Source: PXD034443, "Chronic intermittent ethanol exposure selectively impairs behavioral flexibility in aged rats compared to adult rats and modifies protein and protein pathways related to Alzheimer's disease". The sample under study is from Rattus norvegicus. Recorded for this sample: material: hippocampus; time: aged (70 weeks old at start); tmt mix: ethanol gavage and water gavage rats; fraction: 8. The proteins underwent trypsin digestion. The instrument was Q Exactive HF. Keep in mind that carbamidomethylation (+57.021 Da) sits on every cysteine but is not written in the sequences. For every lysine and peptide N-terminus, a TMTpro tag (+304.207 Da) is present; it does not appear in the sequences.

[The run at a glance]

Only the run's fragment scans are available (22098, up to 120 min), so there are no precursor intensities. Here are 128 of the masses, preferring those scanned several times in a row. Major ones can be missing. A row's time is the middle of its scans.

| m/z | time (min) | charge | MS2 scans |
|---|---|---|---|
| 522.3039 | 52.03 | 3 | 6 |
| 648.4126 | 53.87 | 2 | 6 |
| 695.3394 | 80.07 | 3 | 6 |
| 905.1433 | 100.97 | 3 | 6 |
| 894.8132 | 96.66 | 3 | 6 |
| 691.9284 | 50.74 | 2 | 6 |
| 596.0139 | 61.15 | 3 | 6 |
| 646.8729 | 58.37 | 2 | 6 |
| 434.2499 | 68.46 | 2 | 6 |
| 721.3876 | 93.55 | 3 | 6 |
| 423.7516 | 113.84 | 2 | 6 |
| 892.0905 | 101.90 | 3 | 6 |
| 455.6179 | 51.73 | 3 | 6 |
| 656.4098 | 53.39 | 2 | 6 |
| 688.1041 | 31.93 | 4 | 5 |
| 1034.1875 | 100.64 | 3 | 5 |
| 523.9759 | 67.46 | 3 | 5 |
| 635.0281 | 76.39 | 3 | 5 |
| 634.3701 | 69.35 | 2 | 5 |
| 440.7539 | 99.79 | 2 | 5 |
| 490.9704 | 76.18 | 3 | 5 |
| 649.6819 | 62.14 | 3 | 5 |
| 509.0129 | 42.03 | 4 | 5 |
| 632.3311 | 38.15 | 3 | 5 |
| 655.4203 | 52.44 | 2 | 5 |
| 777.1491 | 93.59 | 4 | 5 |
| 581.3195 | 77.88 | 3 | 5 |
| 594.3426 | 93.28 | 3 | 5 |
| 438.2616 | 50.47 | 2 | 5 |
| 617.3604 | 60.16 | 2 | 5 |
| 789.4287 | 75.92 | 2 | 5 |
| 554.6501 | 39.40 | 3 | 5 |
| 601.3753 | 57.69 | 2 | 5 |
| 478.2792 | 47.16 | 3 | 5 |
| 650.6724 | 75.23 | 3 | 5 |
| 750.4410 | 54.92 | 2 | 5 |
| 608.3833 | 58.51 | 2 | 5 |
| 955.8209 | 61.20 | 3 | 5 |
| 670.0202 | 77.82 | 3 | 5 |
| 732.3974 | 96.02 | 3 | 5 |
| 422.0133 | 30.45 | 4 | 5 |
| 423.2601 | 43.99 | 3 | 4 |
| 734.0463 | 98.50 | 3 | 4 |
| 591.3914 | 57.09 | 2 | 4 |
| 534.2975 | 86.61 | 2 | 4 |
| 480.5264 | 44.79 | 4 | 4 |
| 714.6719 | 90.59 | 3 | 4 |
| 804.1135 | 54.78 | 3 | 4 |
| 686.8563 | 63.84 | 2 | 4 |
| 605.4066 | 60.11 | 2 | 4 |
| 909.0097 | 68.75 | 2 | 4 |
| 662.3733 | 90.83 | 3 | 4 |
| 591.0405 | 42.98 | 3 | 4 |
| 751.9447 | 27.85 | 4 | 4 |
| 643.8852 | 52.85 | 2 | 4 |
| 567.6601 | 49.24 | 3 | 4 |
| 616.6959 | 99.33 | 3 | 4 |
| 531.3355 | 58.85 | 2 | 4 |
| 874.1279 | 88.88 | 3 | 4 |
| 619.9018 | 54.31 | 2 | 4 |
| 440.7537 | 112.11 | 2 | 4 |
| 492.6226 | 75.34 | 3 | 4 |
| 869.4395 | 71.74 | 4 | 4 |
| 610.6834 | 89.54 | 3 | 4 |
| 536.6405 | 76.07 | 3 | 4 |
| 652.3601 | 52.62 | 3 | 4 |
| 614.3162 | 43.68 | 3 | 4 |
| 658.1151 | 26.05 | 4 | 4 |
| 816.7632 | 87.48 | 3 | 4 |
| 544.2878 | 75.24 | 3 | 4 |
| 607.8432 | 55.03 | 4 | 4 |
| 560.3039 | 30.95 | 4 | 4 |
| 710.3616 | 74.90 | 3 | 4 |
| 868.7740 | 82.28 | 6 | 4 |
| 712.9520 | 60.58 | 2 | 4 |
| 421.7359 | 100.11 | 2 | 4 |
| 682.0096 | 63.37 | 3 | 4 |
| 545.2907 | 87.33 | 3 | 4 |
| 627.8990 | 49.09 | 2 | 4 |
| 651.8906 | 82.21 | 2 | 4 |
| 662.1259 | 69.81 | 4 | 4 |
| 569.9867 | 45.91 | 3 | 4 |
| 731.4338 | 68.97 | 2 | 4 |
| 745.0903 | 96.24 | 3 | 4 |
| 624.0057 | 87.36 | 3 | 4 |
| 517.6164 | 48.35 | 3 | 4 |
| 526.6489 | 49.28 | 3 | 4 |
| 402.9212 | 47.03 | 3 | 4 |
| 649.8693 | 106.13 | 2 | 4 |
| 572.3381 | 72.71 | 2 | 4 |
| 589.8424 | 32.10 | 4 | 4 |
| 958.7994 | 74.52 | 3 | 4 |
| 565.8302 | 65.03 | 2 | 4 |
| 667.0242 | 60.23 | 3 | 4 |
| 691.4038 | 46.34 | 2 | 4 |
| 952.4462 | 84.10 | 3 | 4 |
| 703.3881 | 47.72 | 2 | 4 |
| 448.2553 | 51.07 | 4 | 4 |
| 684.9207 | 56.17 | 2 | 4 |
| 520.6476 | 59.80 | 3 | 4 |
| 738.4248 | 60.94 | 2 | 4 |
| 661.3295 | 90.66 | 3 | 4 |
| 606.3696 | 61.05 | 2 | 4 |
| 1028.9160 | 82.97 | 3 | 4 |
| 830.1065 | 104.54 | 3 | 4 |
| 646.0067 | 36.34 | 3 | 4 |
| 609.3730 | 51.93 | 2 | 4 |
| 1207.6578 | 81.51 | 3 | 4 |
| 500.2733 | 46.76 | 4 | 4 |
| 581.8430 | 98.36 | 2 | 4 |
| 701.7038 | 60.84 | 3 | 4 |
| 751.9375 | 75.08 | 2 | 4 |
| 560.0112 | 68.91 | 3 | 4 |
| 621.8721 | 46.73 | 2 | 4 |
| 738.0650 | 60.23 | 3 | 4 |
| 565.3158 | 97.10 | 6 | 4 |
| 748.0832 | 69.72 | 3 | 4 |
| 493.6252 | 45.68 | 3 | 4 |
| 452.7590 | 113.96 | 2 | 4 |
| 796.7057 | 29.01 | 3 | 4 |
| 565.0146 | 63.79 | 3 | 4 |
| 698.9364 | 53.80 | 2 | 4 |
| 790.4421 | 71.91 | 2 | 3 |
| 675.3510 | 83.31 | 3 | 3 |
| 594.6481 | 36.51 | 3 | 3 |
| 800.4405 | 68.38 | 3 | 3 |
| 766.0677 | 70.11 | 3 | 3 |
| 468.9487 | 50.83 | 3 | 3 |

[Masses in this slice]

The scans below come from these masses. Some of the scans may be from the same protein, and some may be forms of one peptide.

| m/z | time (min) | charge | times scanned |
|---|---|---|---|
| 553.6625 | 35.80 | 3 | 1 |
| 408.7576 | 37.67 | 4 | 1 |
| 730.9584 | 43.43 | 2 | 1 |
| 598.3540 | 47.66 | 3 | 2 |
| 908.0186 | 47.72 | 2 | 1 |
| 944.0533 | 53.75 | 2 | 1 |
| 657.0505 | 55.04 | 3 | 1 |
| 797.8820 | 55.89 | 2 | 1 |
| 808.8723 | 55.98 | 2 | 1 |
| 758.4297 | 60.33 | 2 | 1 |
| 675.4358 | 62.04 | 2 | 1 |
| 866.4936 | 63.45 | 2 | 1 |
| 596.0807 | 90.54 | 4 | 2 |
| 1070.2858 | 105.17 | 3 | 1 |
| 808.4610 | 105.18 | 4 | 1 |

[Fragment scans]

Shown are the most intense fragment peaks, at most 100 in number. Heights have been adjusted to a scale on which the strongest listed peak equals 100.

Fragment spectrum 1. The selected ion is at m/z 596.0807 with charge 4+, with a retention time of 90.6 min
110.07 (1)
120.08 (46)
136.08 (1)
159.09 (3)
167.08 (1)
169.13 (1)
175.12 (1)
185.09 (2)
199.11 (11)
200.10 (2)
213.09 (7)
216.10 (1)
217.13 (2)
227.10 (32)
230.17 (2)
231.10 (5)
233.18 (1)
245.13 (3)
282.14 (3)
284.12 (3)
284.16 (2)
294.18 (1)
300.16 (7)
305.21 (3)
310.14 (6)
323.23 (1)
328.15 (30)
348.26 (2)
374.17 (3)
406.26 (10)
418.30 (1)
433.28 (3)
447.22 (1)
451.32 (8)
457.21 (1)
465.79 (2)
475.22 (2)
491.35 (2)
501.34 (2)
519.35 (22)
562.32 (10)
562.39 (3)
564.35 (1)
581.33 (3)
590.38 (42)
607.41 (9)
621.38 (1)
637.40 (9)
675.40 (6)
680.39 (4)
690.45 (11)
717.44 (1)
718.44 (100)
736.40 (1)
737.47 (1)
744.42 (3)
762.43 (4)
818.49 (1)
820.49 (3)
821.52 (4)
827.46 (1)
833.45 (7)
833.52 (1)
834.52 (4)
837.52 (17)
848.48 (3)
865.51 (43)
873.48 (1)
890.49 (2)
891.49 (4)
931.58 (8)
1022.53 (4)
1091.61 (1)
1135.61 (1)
Proposed sequence: QELSQMLSETPPVWK - 90%
Source protein: Calcium uptake protein 3, mitochondrial (Micu3, A0A8I6A2H6)
Marked peaks: {"159.09": "immonium W", "305.21": "cleaved tag", "433.28": "b1", "451.32": "y1", "465.79": "y5²⁺", "562.32": "b2", "637.40": "y2", "675.40": "b3", "744.42": "b4-H2O", "762.43": "b4", "833.52": "y4", "890.49": "b5"}
Looks chimeric with: FEVFQPGDYIIR, 3+, precursor 596.66. Ions: y1 175.12, y4 564.35, b2 581.33, b3 680.39, y6 736.40, b4 827.46, y7 833.45

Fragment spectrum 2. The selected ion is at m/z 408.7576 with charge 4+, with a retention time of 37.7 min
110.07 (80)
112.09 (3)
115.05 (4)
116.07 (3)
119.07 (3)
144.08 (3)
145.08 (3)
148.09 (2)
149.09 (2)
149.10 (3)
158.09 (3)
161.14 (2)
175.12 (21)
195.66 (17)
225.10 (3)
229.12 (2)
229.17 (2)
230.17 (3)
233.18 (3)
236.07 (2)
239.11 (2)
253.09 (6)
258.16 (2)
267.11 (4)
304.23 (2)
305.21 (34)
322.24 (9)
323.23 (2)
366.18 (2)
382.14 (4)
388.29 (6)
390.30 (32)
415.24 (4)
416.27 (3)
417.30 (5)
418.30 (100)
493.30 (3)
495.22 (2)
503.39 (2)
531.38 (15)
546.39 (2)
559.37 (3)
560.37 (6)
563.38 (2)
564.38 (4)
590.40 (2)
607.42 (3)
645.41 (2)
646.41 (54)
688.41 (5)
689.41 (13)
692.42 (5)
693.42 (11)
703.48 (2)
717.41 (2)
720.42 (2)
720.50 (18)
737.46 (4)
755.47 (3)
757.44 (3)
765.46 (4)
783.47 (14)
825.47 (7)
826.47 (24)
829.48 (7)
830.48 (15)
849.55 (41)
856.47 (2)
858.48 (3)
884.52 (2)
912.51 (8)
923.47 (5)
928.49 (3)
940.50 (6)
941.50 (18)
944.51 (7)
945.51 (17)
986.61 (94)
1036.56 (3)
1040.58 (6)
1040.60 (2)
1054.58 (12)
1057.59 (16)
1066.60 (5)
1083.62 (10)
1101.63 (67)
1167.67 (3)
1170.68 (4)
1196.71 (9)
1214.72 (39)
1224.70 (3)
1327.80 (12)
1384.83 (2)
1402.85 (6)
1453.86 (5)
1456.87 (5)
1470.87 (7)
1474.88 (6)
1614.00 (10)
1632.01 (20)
Proposed sequence: IIDHELKR - 99%
Source protein: Kinesin-associated protein 3 (Kifap3, A0A0G2K0P1)
Marked peaks: {"110.07": "immonium H", "112.09": "immonium R-NH3", "158.09": "y1-NH3", "175.12": "y1", "225.10": "internal-DH-CO", "229.12": "internal-ID", "239.11": "internal-HE-CO", "253.09": "internal-DH", "267.11": "internal-HE", "305.21": "cleaved tag", "366.18": "internal-IDH", "382.14": "internal-DHE", "390.30": "a1", "416.27": "y4-H2O²⁺", "418.30": "b1", "495.22": "internal-IDHE", "503.39": "a2", "531.38": "b2", "546.39": "internal-LK", "590.40": "y2-NH3", "607.42": "y2", "646.41": "b3", "703.48": "y3-NH3", "720.50": "y3", "755.47": "a4", "765.46": "b4-H2O", "783.47": "b4", "849.55": "y4", "884.52": "a5", "912.51": "b5", "986.61": "y5", "1083.62": "y6-H2O", "1101.63": "y6", "1196.71": "y7-H2O", "1214.72": "y7", "1632.01": "p"}

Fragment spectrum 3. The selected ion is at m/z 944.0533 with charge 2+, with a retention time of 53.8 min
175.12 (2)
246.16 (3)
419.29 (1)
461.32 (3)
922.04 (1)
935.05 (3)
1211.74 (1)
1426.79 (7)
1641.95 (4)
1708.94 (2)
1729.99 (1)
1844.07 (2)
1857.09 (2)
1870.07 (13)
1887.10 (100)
Proposed sequence: RPAVVSPLSLSTEAR - 90%
Source protein: CREB-regulated transcription coactivator 1 (Crtc1, Q157S1)
Marked peaks: {"175.12": "y1", "246.16": "y2", "461.32": "b1", "935.05": "p-H2O²⁺", "1211.74": "b9", "1426.79": "y14", "1641.95": "b13", "1887.10": "p"}

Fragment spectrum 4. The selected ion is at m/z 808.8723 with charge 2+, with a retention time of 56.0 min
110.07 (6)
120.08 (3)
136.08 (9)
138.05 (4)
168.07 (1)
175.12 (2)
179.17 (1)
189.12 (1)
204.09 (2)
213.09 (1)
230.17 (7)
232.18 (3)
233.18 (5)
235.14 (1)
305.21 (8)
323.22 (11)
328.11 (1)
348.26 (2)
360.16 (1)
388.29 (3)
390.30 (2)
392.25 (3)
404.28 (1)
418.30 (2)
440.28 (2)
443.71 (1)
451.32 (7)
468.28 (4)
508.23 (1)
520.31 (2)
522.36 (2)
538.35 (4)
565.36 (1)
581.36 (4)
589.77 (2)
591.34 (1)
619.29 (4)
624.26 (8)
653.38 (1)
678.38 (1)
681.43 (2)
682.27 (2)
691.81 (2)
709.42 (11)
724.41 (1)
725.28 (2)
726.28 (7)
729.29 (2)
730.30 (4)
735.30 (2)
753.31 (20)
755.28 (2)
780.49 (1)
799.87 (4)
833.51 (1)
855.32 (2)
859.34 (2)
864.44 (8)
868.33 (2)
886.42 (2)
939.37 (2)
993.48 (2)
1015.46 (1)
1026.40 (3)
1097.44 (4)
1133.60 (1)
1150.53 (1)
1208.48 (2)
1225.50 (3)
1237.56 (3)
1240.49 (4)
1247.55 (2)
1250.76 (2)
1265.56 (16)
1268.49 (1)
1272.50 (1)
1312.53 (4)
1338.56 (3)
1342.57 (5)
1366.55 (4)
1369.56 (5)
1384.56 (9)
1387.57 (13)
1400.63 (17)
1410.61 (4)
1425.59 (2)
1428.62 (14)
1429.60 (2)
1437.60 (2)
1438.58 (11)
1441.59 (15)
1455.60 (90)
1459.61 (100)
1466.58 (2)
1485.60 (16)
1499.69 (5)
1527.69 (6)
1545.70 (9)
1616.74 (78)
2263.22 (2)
Proposed sequence: SQASADEYSYVA, carrying a sodium ion in place of a proton (+21.982 Da) at an undetermined site - 90%
Source protein: Cullin 2 (Cul2, D4A0H4)
Marked peaks: {"136.08": "immonium Y", "189.12": "y2", "305.21": "cleaved tag", "392.25": "b1", "520.31": "b2", "591.34": "b3", "678.38": "b4", "735.30": "y6-H2O", "753.31": "y6", "799.87": "p-H2O²⁺", "864.44": "b6", "868.33": "y7", "939.37": "y8", "1015.46": "b7", "1026.40": "y9", "1097.44": "y10", "1208.48": "y11-NH3", "1225.50": "y11", "1237.56": "a9", "1247.55": "b9-H2O", "1265.56": "b9", "1400.63": "a10", "1410.61": "b10-H2O", "1428.62": "b10", "1499.69": "a11", "1527.69": "b11", "1616.74": "p"}

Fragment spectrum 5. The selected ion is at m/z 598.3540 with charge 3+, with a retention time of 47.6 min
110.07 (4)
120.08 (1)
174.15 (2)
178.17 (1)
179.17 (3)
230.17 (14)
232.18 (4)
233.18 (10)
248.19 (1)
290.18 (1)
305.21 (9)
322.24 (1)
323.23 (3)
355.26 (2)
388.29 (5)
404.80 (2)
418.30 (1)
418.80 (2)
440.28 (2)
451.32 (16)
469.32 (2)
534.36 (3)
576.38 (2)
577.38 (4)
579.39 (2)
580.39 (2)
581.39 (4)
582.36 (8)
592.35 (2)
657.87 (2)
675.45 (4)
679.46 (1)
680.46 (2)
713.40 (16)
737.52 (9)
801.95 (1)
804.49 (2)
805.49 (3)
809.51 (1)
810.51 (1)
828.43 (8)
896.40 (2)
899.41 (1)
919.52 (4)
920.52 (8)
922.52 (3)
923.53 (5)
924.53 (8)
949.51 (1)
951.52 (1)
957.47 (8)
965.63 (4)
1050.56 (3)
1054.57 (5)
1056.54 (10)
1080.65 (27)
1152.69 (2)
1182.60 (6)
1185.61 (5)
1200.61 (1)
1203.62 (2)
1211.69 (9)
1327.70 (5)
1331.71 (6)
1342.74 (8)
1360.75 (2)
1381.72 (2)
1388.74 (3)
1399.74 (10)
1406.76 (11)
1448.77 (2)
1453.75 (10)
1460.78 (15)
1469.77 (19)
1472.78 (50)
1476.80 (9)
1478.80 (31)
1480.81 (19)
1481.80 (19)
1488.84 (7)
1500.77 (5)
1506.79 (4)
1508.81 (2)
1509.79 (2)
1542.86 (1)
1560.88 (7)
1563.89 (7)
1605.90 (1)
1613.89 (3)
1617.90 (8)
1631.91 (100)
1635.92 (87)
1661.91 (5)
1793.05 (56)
Proposed sequence: KVEDMMK - 99%
Source protein: Elongation factor 2 (Eef2, P05197)
Marked peaks: {"305.21": "cleaved tag", "418.80": "b2²⁺", "451.32": "y1", "582.36": "y2", "592.35": "p-H2O³⁺", "713.40": "y3", "737.52": "b1", "828.43": "y4", "957.47": "y5", "965.63": "b3", "1056.54": "y6", "1080.65": "b4", "1211.69": "b5", "1342.74": "b6", "1793.05": "p"}

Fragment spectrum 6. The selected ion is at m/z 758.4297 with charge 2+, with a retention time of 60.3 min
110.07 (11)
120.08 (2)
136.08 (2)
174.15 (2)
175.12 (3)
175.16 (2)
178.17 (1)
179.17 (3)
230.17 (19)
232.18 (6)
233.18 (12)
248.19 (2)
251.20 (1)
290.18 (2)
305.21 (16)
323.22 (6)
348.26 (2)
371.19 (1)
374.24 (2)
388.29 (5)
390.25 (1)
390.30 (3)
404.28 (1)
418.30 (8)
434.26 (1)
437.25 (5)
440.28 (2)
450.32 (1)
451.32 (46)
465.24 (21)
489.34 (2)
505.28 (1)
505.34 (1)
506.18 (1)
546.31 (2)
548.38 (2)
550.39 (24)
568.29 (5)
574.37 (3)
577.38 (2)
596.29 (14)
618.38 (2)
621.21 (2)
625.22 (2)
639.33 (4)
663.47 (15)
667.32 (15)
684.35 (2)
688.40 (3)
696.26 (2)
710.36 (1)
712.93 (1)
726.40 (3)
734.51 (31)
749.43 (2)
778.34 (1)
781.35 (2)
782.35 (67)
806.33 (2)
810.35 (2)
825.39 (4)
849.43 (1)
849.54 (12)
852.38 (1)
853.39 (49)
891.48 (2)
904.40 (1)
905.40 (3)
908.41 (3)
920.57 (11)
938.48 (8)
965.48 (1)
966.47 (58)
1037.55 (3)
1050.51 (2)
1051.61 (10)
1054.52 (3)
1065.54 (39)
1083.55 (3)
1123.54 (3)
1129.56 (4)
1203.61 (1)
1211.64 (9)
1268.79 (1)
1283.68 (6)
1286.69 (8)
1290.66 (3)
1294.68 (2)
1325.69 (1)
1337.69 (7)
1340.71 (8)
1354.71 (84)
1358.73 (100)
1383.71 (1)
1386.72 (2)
Proposed sequence: CMADALVK - 99%
Source protein: MICOS complex subunit Mic10 (Micos10, B2RYW8)
Marked peaks: {"305.21": "cleaved tag", "371.19": "internal-ADAL", "437.25": "a1", "451.32": "y1", "465.24": "b1", "550.39": "y2", "568.29": "a2", "596.29": "b2", "639.33": "a3", "663.47": "y3", "667.32": "b3", "734.51": "y4", "749.43": "p-H2O²⁺", "782.35": "b4", "825.39": "a5", "849.54": "y5", "853.39": "b5", "920.57": "y6", "938.48": "a6", "966.47": "b6", "1037.55": "a7", "1051.61": "y7", "1065.54": "b7"}

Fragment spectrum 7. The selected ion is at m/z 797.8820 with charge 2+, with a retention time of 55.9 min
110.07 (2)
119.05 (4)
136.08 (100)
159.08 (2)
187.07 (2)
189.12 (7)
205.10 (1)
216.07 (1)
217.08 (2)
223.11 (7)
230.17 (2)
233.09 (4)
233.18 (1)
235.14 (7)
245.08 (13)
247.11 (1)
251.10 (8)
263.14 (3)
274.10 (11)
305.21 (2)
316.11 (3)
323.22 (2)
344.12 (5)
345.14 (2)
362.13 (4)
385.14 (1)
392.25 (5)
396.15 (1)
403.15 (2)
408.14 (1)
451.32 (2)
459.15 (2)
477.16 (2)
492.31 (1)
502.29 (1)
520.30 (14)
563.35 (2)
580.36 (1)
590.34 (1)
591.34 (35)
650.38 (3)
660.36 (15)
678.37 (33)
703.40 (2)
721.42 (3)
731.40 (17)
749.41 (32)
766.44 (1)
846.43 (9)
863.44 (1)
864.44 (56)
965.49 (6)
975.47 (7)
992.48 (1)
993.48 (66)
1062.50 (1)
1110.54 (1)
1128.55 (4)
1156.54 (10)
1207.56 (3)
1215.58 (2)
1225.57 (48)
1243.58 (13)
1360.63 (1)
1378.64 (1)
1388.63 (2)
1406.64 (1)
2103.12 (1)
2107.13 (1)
Against scan 4, the neutral mass is about 21.98 Da lighter. Recurring here: that scan's b1, b2, b3, b4, b6 and y2. Moved by the same mass: scan 4's b7 to 993.48, b9 to 1243.58, b10 to 1406.64.
Proposed sequence: SQASADEYSYVA - 99%
Source protein: Cullin 2 (Cul2, D4A0H4)
Marked peaks: {"136.08": "immonium Y", "159.08": "internal-AS", "187.07": "internal-AD", "189.12": "y2", "217.08": "internal-DE-CO", "223.11": "internal-YS-CO", "233.09": "internal-YS-H2O", "235.14": "internal-YV-CO", "245.08": "internal-DE", "251.10": "internal-YS", "263.14": "internal-YV", "274.10": "internal-SAD", "305.21": "cleaved tag", "316.11": "internal-ADE", "345.14": "internal-ASAD", "392.25": "b1", "403.15": "internal-SADE", "408.14": "internal-DEY", "492.31": "a2", "502.29": "b2-H2O", "520.30": "b2", "563.35": "a3", "591.34": "b3", "650.38": "a4", "660.36": "b4-H2O", "678.37": "b4", "721.42": "a5", "731.40": "b5-H2O", "749.41": "b5", "846.43": "b6-H2O", "864.44": "b6", "965.49": "a7", "975.47": "b7-H2O", "993.48": "b7", "1128.55": "a8", "1156.54": "b8", "1215.58": "a9", "1225.57": "b9-H2O", "1243.58": "b9", "1378.64": "a10", "1388.63": "b10-H2O", "1406.64": "b10"}

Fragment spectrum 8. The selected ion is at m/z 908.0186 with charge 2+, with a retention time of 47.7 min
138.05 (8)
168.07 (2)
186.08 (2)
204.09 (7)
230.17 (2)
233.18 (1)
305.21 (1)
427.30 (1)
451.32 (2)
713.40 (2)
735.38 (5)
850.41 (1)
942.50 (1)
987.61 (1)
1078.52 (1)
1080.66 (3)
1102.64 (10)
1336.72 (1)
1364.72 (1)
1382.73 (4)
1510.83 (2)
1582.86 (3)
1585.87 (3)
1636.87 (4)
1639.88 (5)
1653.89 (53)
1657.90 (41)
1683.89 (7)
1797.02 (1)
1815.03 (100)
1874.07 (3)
Proposed sequence: KVEDMMK with a sodium ion in place of a proton (+21.982 Da) (unlocalised) - 40%
Source protein: Elongation factor 2 (Eef2, P05197), if the peptide is right
Marked peaks: {"305.21": "cleaved tag", "451.32": "y1", "713.40": "y3", "850.41": "y4", "1078.52": "y6", "1102.64": "b4", "1336.72": "a6", "1364.72": "b6", "1815.03": "p"}

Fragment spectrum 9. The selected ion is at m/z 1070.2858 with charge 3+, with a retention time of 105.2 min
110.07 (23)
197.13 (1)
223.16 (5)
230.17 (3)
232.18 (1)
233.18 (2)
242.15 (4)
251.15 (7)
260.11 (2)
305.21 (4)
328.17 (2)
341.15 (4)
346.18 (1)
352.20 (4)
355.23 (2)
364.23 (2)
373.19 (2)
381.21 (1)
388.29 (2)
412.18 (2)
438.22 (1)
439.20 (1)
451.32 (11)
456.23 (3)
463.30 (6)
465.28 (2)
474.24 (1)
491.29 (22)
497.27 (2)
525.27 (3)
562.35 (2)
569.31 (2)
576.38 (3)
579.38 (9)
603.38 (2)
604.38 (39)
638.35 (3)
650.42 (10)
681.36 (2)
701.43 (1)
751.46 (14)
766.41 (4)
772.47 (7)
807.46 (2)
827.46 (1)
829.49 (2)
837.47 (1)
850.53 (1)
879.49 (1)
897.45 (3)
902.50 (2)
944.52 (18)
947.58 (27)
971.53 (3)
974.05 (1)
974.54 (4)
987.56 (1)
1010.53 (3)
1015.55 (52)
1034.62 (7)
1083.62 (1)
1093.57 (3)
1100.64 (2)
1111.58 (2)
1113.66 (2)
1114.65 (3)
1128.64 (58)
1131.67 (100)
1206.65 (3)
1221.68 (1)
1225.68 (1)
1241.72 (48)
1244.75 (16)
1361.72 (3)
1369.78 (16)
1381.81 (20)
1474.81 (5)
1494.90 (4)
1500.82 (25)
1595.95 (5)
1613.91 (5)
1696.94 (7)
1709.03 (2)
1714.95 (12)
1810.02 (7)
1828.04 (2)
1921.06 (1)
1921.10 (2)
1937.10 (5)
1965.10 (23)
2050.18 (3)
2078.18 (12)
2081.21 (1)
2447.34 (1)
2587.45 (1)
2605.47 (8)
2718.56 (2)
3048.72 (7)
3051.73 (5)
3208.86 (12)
Proposed sequence: WLPAGDALLQMITIHLPSPVTAQK - 99%
Source protein: Elongation factor 2 (Eef2, P05197)
Marked peaks: {"110.07": "immonium H", "197.13": "internal-PV", "223.16": "internal-IH-CO", "242.15": "internal-LQ", "251.15": "internal-IH", "260.11": "internal-QM", "305.21": "cleaved tag", "328.17": "internal-MIT-H2O", "341.15": "internal-PAGD", "346.18": "internal-MIT", "352.20": "internal-TIH", "355.23": "internal-LLQ", "364.23": "internal-IHL", "373.19": "internal-LQM", "381.21": "internal-PSPV", "412.18": "internal-PAGDA", "451.32": "y1", "463.30": "a1", "465.28": "internal-ITIH", "474.24": "internal-QMIT", "491.29": "b1", "497.27": "internal-PVTAQ", "525.27": "internal-PAGDAL", "562.35": "y2-NH3", "576.38": "a2", "579.38": "y2", "604.38": "b2", "650.42": "y3", "701.43": "b3", "751.46": "y4", "772.47": "b4", "829.49": "b5", "850.53": "y5", "944.52": "b6", "947.58": "y6", "974.05": "b15-H2O²⁺", "974.54": "b15-NH3²⁺", "987.56": "a7", "1015.55": "b7", "1034.62": "y7", "1100.64": "a8", "1113.66": "y8-H2O", "1114.65": "y8-NH3", "1128.64": "b8", "1131.67": "y8", "1241.72": "b9", "1244.75": "y9", "1369.78": "b10", "1381.81": "y10", "1494.90": "y11", "1500.82": "b11", "1595.95": "y12", "1613.91": "b12", "1696.94": "b13-H2O", "1709.03": "y13", "1714.95": "b13", "1810.02": "b14-H2O", "1828.04": "b14", "1937.10": "a15", "1965.10": "b15", "2050.18": "a16", "2078.18": "b16", "2081.21": "y16", "2587.45": "y22-H2O", "2605.47": "y22", "2718.56": "y23", "3208.86": "p"}

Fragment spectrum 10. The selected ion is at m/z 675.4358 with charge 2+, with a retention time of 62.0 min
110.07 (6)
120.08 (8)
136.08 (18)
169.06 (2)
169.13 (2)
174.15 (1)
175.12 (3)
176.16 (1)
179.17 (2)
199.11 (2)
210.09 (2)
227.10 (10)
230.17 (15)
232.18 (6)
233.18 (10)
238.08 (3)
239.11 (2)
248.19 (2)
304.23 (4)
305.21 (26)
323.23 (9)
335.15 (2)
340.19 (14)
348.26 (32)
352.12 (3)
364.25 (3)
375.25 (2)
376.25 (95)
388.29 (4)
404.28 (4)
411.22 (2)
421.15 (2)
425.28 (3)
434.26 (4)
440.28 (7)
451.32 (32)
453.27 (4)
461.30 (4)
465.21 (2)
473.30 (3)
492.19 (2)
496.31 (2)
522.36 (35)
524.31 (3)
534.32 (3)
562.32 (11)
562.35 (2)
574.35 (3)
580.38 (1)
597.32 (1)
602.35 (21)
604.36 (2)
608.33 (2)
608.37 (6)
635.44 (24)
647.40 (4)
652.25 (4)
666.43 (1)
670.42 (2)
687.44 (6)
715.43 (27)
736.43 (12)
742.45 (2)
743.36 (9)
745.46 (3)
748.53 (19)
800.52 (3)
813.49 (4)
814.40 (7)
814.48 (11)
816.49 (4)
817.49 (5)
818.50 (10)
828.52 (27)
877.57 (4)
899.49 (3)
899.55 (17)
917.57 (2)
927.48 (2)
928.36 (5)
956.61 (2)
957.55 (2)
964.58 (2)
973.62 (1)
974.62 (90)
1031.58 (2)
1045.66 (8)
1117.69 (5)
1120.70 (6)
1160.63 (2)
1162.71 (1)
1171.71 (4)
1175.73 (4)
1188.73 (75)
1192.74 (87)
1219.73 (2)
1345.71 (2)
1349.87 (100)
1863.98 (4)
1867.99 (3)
Proposed sequence: APELLAK - 99%
Source protein: Cullin 2 (Cul2, D4A0H4)
Marked peaks: {"199.11": "internal-PE-CO", "227.10": "internal-PE", "305.21": "cleaved tag", "340.19": "internal-PEL", "348.26": "a1", "376.25": "b1", "451.32": "y1", "453.27": "internal-PELL", "473.30": "b2", "522.36": "y2", "524.31": "internal-PELLA", "574.35": "a3", "602.35": "b3", "635.44": "y3", "666.43": "p-H2O²⁺", "687.44": "a4", "715.43": "b4", "748.53": "y4", "800.52": "a5", "828.52": "b5", "877.57": "y5", "899.55": "b6", "956.61": "y6-H2O", "974.62": "y6", "1349.87": "p"}

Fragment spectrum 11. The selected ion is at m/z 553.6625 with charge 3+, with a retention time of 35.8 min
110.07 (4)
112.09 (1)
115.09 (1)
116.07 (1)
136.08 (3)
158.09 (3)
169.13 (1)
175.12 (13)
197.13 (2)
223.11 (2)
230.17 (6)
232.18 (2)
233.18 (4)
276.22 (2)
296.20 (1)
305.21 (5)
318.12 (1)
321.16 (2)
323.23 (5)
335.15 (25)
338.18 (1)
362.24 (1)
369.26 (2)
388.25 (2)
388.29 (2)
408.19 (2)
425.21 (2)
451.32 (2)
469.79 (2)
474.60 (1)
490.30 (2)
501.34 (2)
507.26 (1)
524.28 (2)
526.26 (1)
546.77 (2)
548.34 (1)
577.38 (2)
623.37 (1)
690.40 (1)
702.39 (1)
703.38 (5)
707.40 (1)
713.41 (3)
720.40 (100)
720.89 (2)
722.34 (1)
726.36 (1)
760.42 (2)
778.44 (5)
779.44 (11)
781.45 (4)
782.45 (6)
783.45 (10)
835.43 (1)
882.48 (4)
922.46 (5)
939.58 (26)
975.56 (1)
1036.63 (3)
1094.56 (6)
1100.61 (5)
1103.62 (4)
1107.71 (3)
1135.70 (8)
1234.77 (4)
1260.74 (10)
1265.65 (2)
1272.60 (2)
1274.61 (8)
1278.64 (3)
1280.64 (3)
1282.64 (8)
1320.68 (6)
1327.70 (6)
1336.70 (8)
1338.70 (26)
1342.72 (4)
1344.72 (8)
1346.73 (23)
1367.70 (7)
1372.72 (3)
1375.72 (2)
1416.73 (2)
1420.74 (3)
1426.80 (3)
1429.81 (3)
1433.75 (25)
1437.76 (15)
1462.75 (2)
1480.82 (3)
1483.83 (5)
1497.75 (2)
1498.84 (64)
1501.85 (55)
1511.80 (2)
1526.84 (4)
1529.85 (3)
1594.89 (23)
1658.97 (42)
Proposed sequence: KSDPVVSYR - 99%
Source protein: Elongation factor 2 (Eef2, P05197)
Marked peaks: {"112.09": "immonium R-NH3", "136.08": "immonium Y", "158.09": "y1-NH3", "175.12": "y1", "296.20": "internal-PVV", "305.21": "cleaved tag", "321.16": "y2-NH3", "338.18": "y2", "369.26": "b1²⁺", "408.19": "y3-NH3", "425.21": "y3", "507.26": "y4-NH3", "524.28": "y4", "702.39": "y6-H2O", "703.38": "y6-NH3", "720.40": "y6", "835.43": "y7", "922.46": "y8", "939.58": "b3", "1036.63": "b4", "1107.71": "a5", "1135.70": "b5", "1234.77": "b6", "1658.97": "p"}

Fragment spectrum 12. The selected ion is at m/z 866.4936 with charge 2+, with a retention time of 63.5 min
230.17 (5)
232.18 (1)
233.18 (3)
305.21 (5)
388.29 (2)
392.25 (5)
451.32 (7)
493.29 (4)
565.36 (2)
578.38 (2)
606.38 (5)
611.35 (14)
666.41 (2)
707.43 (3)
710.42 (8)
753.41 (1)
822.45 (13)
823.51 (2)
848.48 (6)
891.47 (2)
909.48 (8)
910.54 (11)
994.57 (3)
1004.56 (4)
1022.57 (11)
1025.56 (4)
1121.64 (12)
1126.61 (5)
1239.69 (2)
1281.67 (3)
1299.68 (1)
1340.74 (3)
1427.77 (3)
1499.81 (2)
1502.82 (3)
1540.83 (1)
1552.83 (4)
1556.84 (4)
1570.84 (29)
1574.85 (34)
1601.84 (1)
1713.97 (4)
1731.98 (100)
Proposed sequence: STLTDSLVCK - 99%
Source protein: Elongation factor 2 (Eef2, P05197)
Marked peaks: {"305.21": "cleaved tag", "392.25": "b1", "451.32": "y1", "493.29": "b2", "578.38": "a3", "606.38": "b3", "611.35": "y2", "707.43": "b4", "710.42": "y3", "822.45": "b5", "823.51": "y4", "891.47": "b6-H2O", "909.48": "b6", "910.54": "y5", "994.57": "a7", "1004.56": "b7-H2O", "1022.57": "b7", "1025.56": "y6", "1121.64": "b8", "1126.61": "y7", "1239.69": "y8", "1281.67": "b9", "1340.74": "y9", "1731.98": "p"}

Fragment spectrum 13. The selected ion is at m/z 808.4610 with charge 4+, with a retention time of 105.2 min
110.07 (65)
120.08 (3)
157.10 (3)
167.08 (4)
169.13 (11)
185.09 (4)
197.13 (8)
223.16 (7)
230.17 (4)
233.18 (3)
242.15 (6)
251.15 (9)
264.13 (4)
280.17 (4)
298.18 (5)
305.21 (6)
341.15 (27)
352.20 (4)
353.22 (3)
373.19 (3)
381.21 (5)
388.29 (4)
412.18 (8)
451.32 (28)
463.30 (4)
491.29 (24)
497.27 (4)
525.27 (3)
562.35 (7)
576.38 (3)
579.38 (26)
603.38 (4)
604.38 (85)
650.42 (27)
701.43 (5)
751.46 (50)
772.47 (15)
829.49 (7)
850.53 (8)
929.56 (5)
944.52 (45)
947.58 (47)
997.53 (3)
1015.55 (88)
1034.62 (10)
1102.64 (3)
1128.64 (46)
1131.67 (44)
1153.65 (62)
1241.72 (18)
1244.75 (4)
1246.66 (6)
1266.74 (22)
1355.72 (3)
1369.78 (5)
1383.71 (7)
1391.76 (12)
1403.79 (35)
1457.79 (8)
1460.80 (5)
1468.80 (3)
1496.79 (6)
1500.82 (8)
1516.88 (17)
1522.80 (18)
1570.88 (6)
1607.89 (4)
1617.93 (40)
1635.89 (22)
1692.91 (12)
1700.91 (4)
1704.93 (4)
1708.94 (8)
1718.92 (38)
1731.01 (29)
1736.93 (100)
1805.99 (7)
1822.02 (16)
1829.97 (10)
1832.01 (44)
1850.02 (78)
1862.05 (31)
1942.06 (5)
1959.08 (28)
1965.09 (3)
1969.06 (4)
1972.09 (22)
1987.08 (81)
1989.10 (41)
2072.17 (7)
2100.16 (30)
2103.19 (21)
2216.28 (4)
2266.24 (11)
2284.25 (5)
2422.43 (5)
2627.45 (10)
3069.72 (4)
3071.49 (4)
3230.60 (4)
Proposed sequence: unidentified

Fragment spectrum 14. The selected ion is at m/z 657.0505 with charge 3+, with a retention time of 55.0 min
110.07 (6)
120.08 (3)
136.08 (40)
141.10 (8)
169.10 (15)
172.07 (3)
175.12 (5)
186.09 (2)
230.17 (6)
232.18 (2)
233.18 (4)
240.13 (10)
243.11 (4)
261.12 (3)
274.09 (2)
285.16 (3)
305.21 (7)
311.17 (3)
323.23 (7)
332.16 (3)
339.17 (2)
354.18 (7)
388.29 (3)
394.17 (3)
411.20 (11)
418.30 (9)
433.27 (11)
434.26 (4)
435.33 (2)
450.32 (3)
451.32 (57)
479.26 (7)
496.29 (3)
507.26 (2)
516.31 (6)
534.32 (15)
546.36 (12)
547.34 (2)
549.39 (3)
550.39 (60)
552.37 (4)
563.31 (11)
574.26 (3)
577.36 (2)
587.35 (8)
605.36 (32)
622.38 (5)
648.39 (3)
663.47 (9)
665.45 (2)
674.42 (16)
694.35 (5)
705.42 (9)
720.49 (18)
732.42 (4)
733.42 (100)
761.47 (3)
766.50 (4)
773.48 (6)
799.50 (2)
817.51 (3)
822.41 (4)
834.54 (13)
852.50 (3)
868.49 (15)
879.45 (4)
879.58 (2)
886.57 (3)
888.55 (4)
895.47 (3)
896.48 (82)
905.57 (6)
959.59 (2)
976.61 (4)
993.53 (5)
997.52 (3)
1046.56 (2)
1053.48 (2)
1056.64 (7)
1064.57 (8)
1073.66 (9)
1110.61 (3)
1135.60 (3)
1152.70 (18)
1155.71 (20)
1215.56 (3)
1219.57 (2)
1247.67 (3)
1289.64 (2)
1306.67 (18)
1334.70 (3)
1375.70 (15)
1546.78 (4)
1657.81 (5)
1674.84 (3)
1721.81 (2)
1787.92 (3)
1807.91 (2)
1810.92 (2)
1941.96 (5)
Proposed sequence: QTAQYPAANGLVK - 99%
Source protein: Complement C1q subcomponent subunit C (C1qc, P31722)
Marked peaks: {"136.08": "immonium Y", "141.10": "internal-PA-CO", "169.10": "internal-PA", "172.07": "internal-NG", "186.09": "internal-AN", "240.13": "internal-PAA", "243.11": "internal-ANG", "261.12": "internal-YP", "285.16": "internal-NGL", "305.21": "cleaved tag", "332.16": "internal-YPA", "354.18": "internal-PAAN", "411.20": "internal-PAANG", "433.27": "b1", "451.32": "y1", "516.31": "b2-H2O", "534.32": "b2", "550.39": "y2", "577.36": "a3", "587.35": "b3-H2O", "605.36": "b3", "663.47": "y3", "705.42": "a4", "720.49": "y4", "733.42": "b4", "817.51": "y5-NH3", "834.54": "y5", "868.49": "a5", "879.45": "b5-NH3", "888.55": "y6-NH3", "896.48": "b5", "905.57": "y6", "959.59": "y7-NH3", "976.61": "y7", "993.53": "b6", "1046.56": "b7-H2O", "1056.64": "y8-NH3", "1064.57": "b7", "1073.66": "y8", "1135.60": "b8", "1289.64": "b10-NH3", "1306.67": "b10"}

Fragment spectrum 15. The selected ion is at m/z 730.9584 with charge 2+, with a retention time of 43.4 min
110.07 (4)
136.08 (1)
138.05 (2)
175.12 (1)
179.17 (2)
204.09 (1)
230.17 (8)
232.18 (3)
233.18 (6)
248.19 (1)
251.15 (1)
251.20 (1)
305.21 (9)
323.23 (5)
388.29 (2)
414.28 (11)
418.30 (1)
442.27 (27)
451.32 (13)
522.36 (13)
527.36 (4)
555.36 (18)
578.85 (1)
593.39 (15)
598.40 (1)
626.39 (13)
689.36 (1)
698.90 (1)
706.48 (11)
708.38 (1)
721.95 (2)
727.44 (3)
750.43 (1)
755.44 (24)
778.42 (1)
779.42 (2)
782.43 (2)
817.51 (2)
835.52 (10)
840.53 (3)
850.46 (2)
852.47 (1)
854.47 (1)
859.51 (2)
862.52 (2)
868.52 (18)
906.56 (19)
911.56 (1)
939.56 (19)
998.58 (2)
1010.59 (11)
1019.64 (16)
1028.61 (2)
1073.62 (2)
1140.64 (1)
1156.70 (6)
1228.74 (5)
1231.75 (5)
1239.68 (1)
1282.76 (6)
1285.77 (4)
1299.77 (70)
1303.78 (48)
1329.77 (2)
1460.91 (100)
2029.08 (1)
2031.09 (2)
Proposed sequence: HLAELAAK - 99%
Source protein: Shisa family member 9 (Shisa9, A0A8I6ACW8)
Marked peaks: {"110.07": "immonium H", "305.21": "cleaved tag", "414.28": "a1", "442.27": "b1", "451.32": "y1", "522.36": "y2", "527.36": "a2", "555.36": "b2", "593.39": "y3", "598.40": "a3", "626.39": "b3", "706.48": "y4", "721.95": "p-H2O²⁺", "727.44": "a4", "755.44": "b4", "817.51": "y5-H2O", "835.52": "y5", "840.53": "a5", "868.52": "b5", "906.56": "y6", "911.56": "a6", "939.56": "b6", "1010.59": "b7", "1019.64": "y7", "1460.91": "p"}

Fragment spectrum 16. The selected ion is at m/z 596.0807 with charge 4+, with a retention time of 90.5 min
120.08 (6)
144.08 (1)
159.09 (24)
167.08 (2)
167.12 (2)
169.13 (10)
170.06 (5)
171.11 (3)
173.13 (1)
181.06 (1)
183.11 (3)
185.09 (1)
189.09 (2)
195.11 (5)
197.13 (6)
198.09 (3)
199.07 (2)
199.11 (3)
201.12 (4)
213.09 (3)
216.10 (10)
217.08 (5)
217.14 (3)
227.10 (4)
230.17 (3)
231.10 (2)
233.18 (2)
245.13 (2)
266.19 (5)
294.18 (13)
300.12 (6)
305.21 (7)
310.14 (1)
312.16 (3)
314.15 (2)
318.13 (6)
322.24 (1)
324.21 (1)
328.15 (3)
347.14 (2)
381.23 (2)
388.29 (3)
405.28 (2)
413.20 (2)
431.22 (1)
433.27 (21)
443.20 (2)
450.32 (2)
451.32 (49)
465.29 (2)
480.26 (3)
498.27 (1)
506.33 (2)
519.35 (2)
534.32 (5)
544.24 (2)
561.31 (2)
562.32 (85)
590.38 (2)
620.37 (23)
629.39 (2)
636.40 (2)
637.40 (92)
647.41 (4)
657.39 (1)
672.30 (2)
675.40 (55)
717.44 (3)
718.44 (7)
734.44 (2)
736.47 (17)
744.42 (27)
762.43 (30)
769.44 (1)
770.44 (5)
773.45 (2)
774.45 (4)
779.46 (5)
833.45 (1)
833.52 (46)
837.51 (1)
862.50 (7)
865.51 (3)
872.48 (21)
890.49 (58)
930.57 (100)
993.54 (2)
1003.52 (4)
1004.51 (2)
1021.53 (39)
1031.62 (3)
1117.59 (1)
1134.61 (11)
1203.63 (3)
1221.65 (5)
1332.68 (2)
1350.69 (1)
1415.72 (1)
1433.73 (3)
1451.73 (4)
The same precursor as scan 1 and at about the same time. The peaks in common include scan 1's b1, b2, b3, b4, b5, y1, y2 and y4.
Proposed sequence: QELSQMLSETPPVWK - 99%
Source protein: Calcium uptake protein 3, mitochondrial (Micu3, A0A8I6A2H6)
Marked peaks: {"159.09": "immonium W", "167.12": "internal-PP-CO", "169.13": "internal-PV-CO", "171.11": "internal-TP-CO", "173.13": "internal-LS-CO", "183.11": "internal-LS-H2O", "189.09": "internal-SE-CO", "195.11": "internal-PP", "197.13": "internal-PV", "198.09": "internal-SQ-H2O", "199.07": "internal-SE-H2O", "199.11": "internal-TP", "201.12": "internal-LS", "213.09": "internal-ET-H2O", "216.10": "internal-SQ", "217.08": "internal-SE", "217.14": "internal-ML-CO", "231.10": "internal-ET", "245.13": "internal-ML", "294.18": "internal-PPV", "300.12": "internal-SET-H2O", "305.21": "cleaved tag", "310.14": "internal-ETP-H2O", "318.13": "internal-SET", "328.15": "internal-ETP", "347.14": "internal-SQM", "405.28": "a1", "431.22": "internal-LSET", "433.27": "b1", "451.32": "y1", "480.26": "internal-PPVW", "534.32": "a2", "562.32": "b2", "620.37": "y2-NH3", "637.40": "y2", "647.41": "a3", "657.39": "b3-H2O", "675.40": "b3", "734.44": "a4", "736.47": "y3", "744.42": "b4-H2O", "762.43": "b4", "833.52": "y4", "862.50": "a5", "872.48": "b5-H2O", "890.49": "b5", "930.57": "y5", "993.54": "a6", "1003.52": "b6-H2O", "1004.51": "b6-NH3", "1021.53": "b6", "1031.62": "y6", "1117.59": "b7-NH3", "1134.61": "b7", "1203.63": "b8-H2O", "1221.65": "b8", "1332.68": "b9-H2O", "1350.69": "b9", "1433.73": "b10-H2O", "1451.73": "b10"}

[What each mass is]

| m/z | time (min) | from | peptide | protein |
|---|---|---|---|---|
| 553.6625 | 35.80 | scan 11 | KSDPVVSYR | Eef2 |
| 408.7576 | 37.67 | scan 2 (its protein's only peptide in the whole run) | IIDHELKR | Kifap3 (rests on one peptide) |
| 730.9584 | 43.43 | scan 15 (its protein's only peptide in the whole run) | HLAELAAK | Shisa9 (rests on one peptide) |
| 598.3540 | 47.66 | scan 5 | KVEDMMK | Eef2 |
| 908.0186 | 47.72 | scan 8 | KVEDMMK and a sodium ion in place of a proton (+21.982 Da), position not fixed by the fragments (only a guess) | Eef2, if the peptide is right |
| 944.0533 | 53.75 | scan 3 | RPAVVSPLSLSTEAR | Crtc1 |
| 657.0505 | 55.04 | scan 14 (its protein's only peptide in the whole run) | QTAQYPAANGLVK | C1qc (rests on one peptide) |
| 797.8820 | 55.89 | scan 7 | SQASADEYSYVA | Cul2 |
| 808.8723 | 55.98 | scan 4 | SQASADEYSYVA plus a sodium ion in place of a proton (+21.982 Da), site not determined | Cul2 |
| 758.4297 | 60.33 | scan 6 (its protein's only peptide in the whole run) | CMADALVK | Micos10 (rests on one peptide) |
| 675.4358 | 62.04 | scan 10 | APELLAK | Cul2 |
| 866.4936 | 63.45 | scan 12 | STLTDSLVCK | Eef2 |
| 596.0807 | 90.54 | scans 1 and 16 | QELSQMLSETPPVWK | Micu3 |
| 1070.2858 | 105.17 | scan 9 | WLPAGDALLQMITIHLPSPVTAQK | Eef2 |
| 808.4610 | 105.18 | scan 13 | unassigned | - |

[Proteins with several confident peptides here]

- Scans 4, 7 and 10: 2 peptides of Cullin 2 (Cul2, D4A0H4). These scans cover residues 387-393 and 734-745 of its 745 residues.
- Scans 5, 9, 11 and 12: 4 peptides of Elongation factor 2 (Eef2, P05197). These scans cover residues 33-42, 252-258, 343-366 and 572-580 of its 858 residues. Scan 8 may belong here too.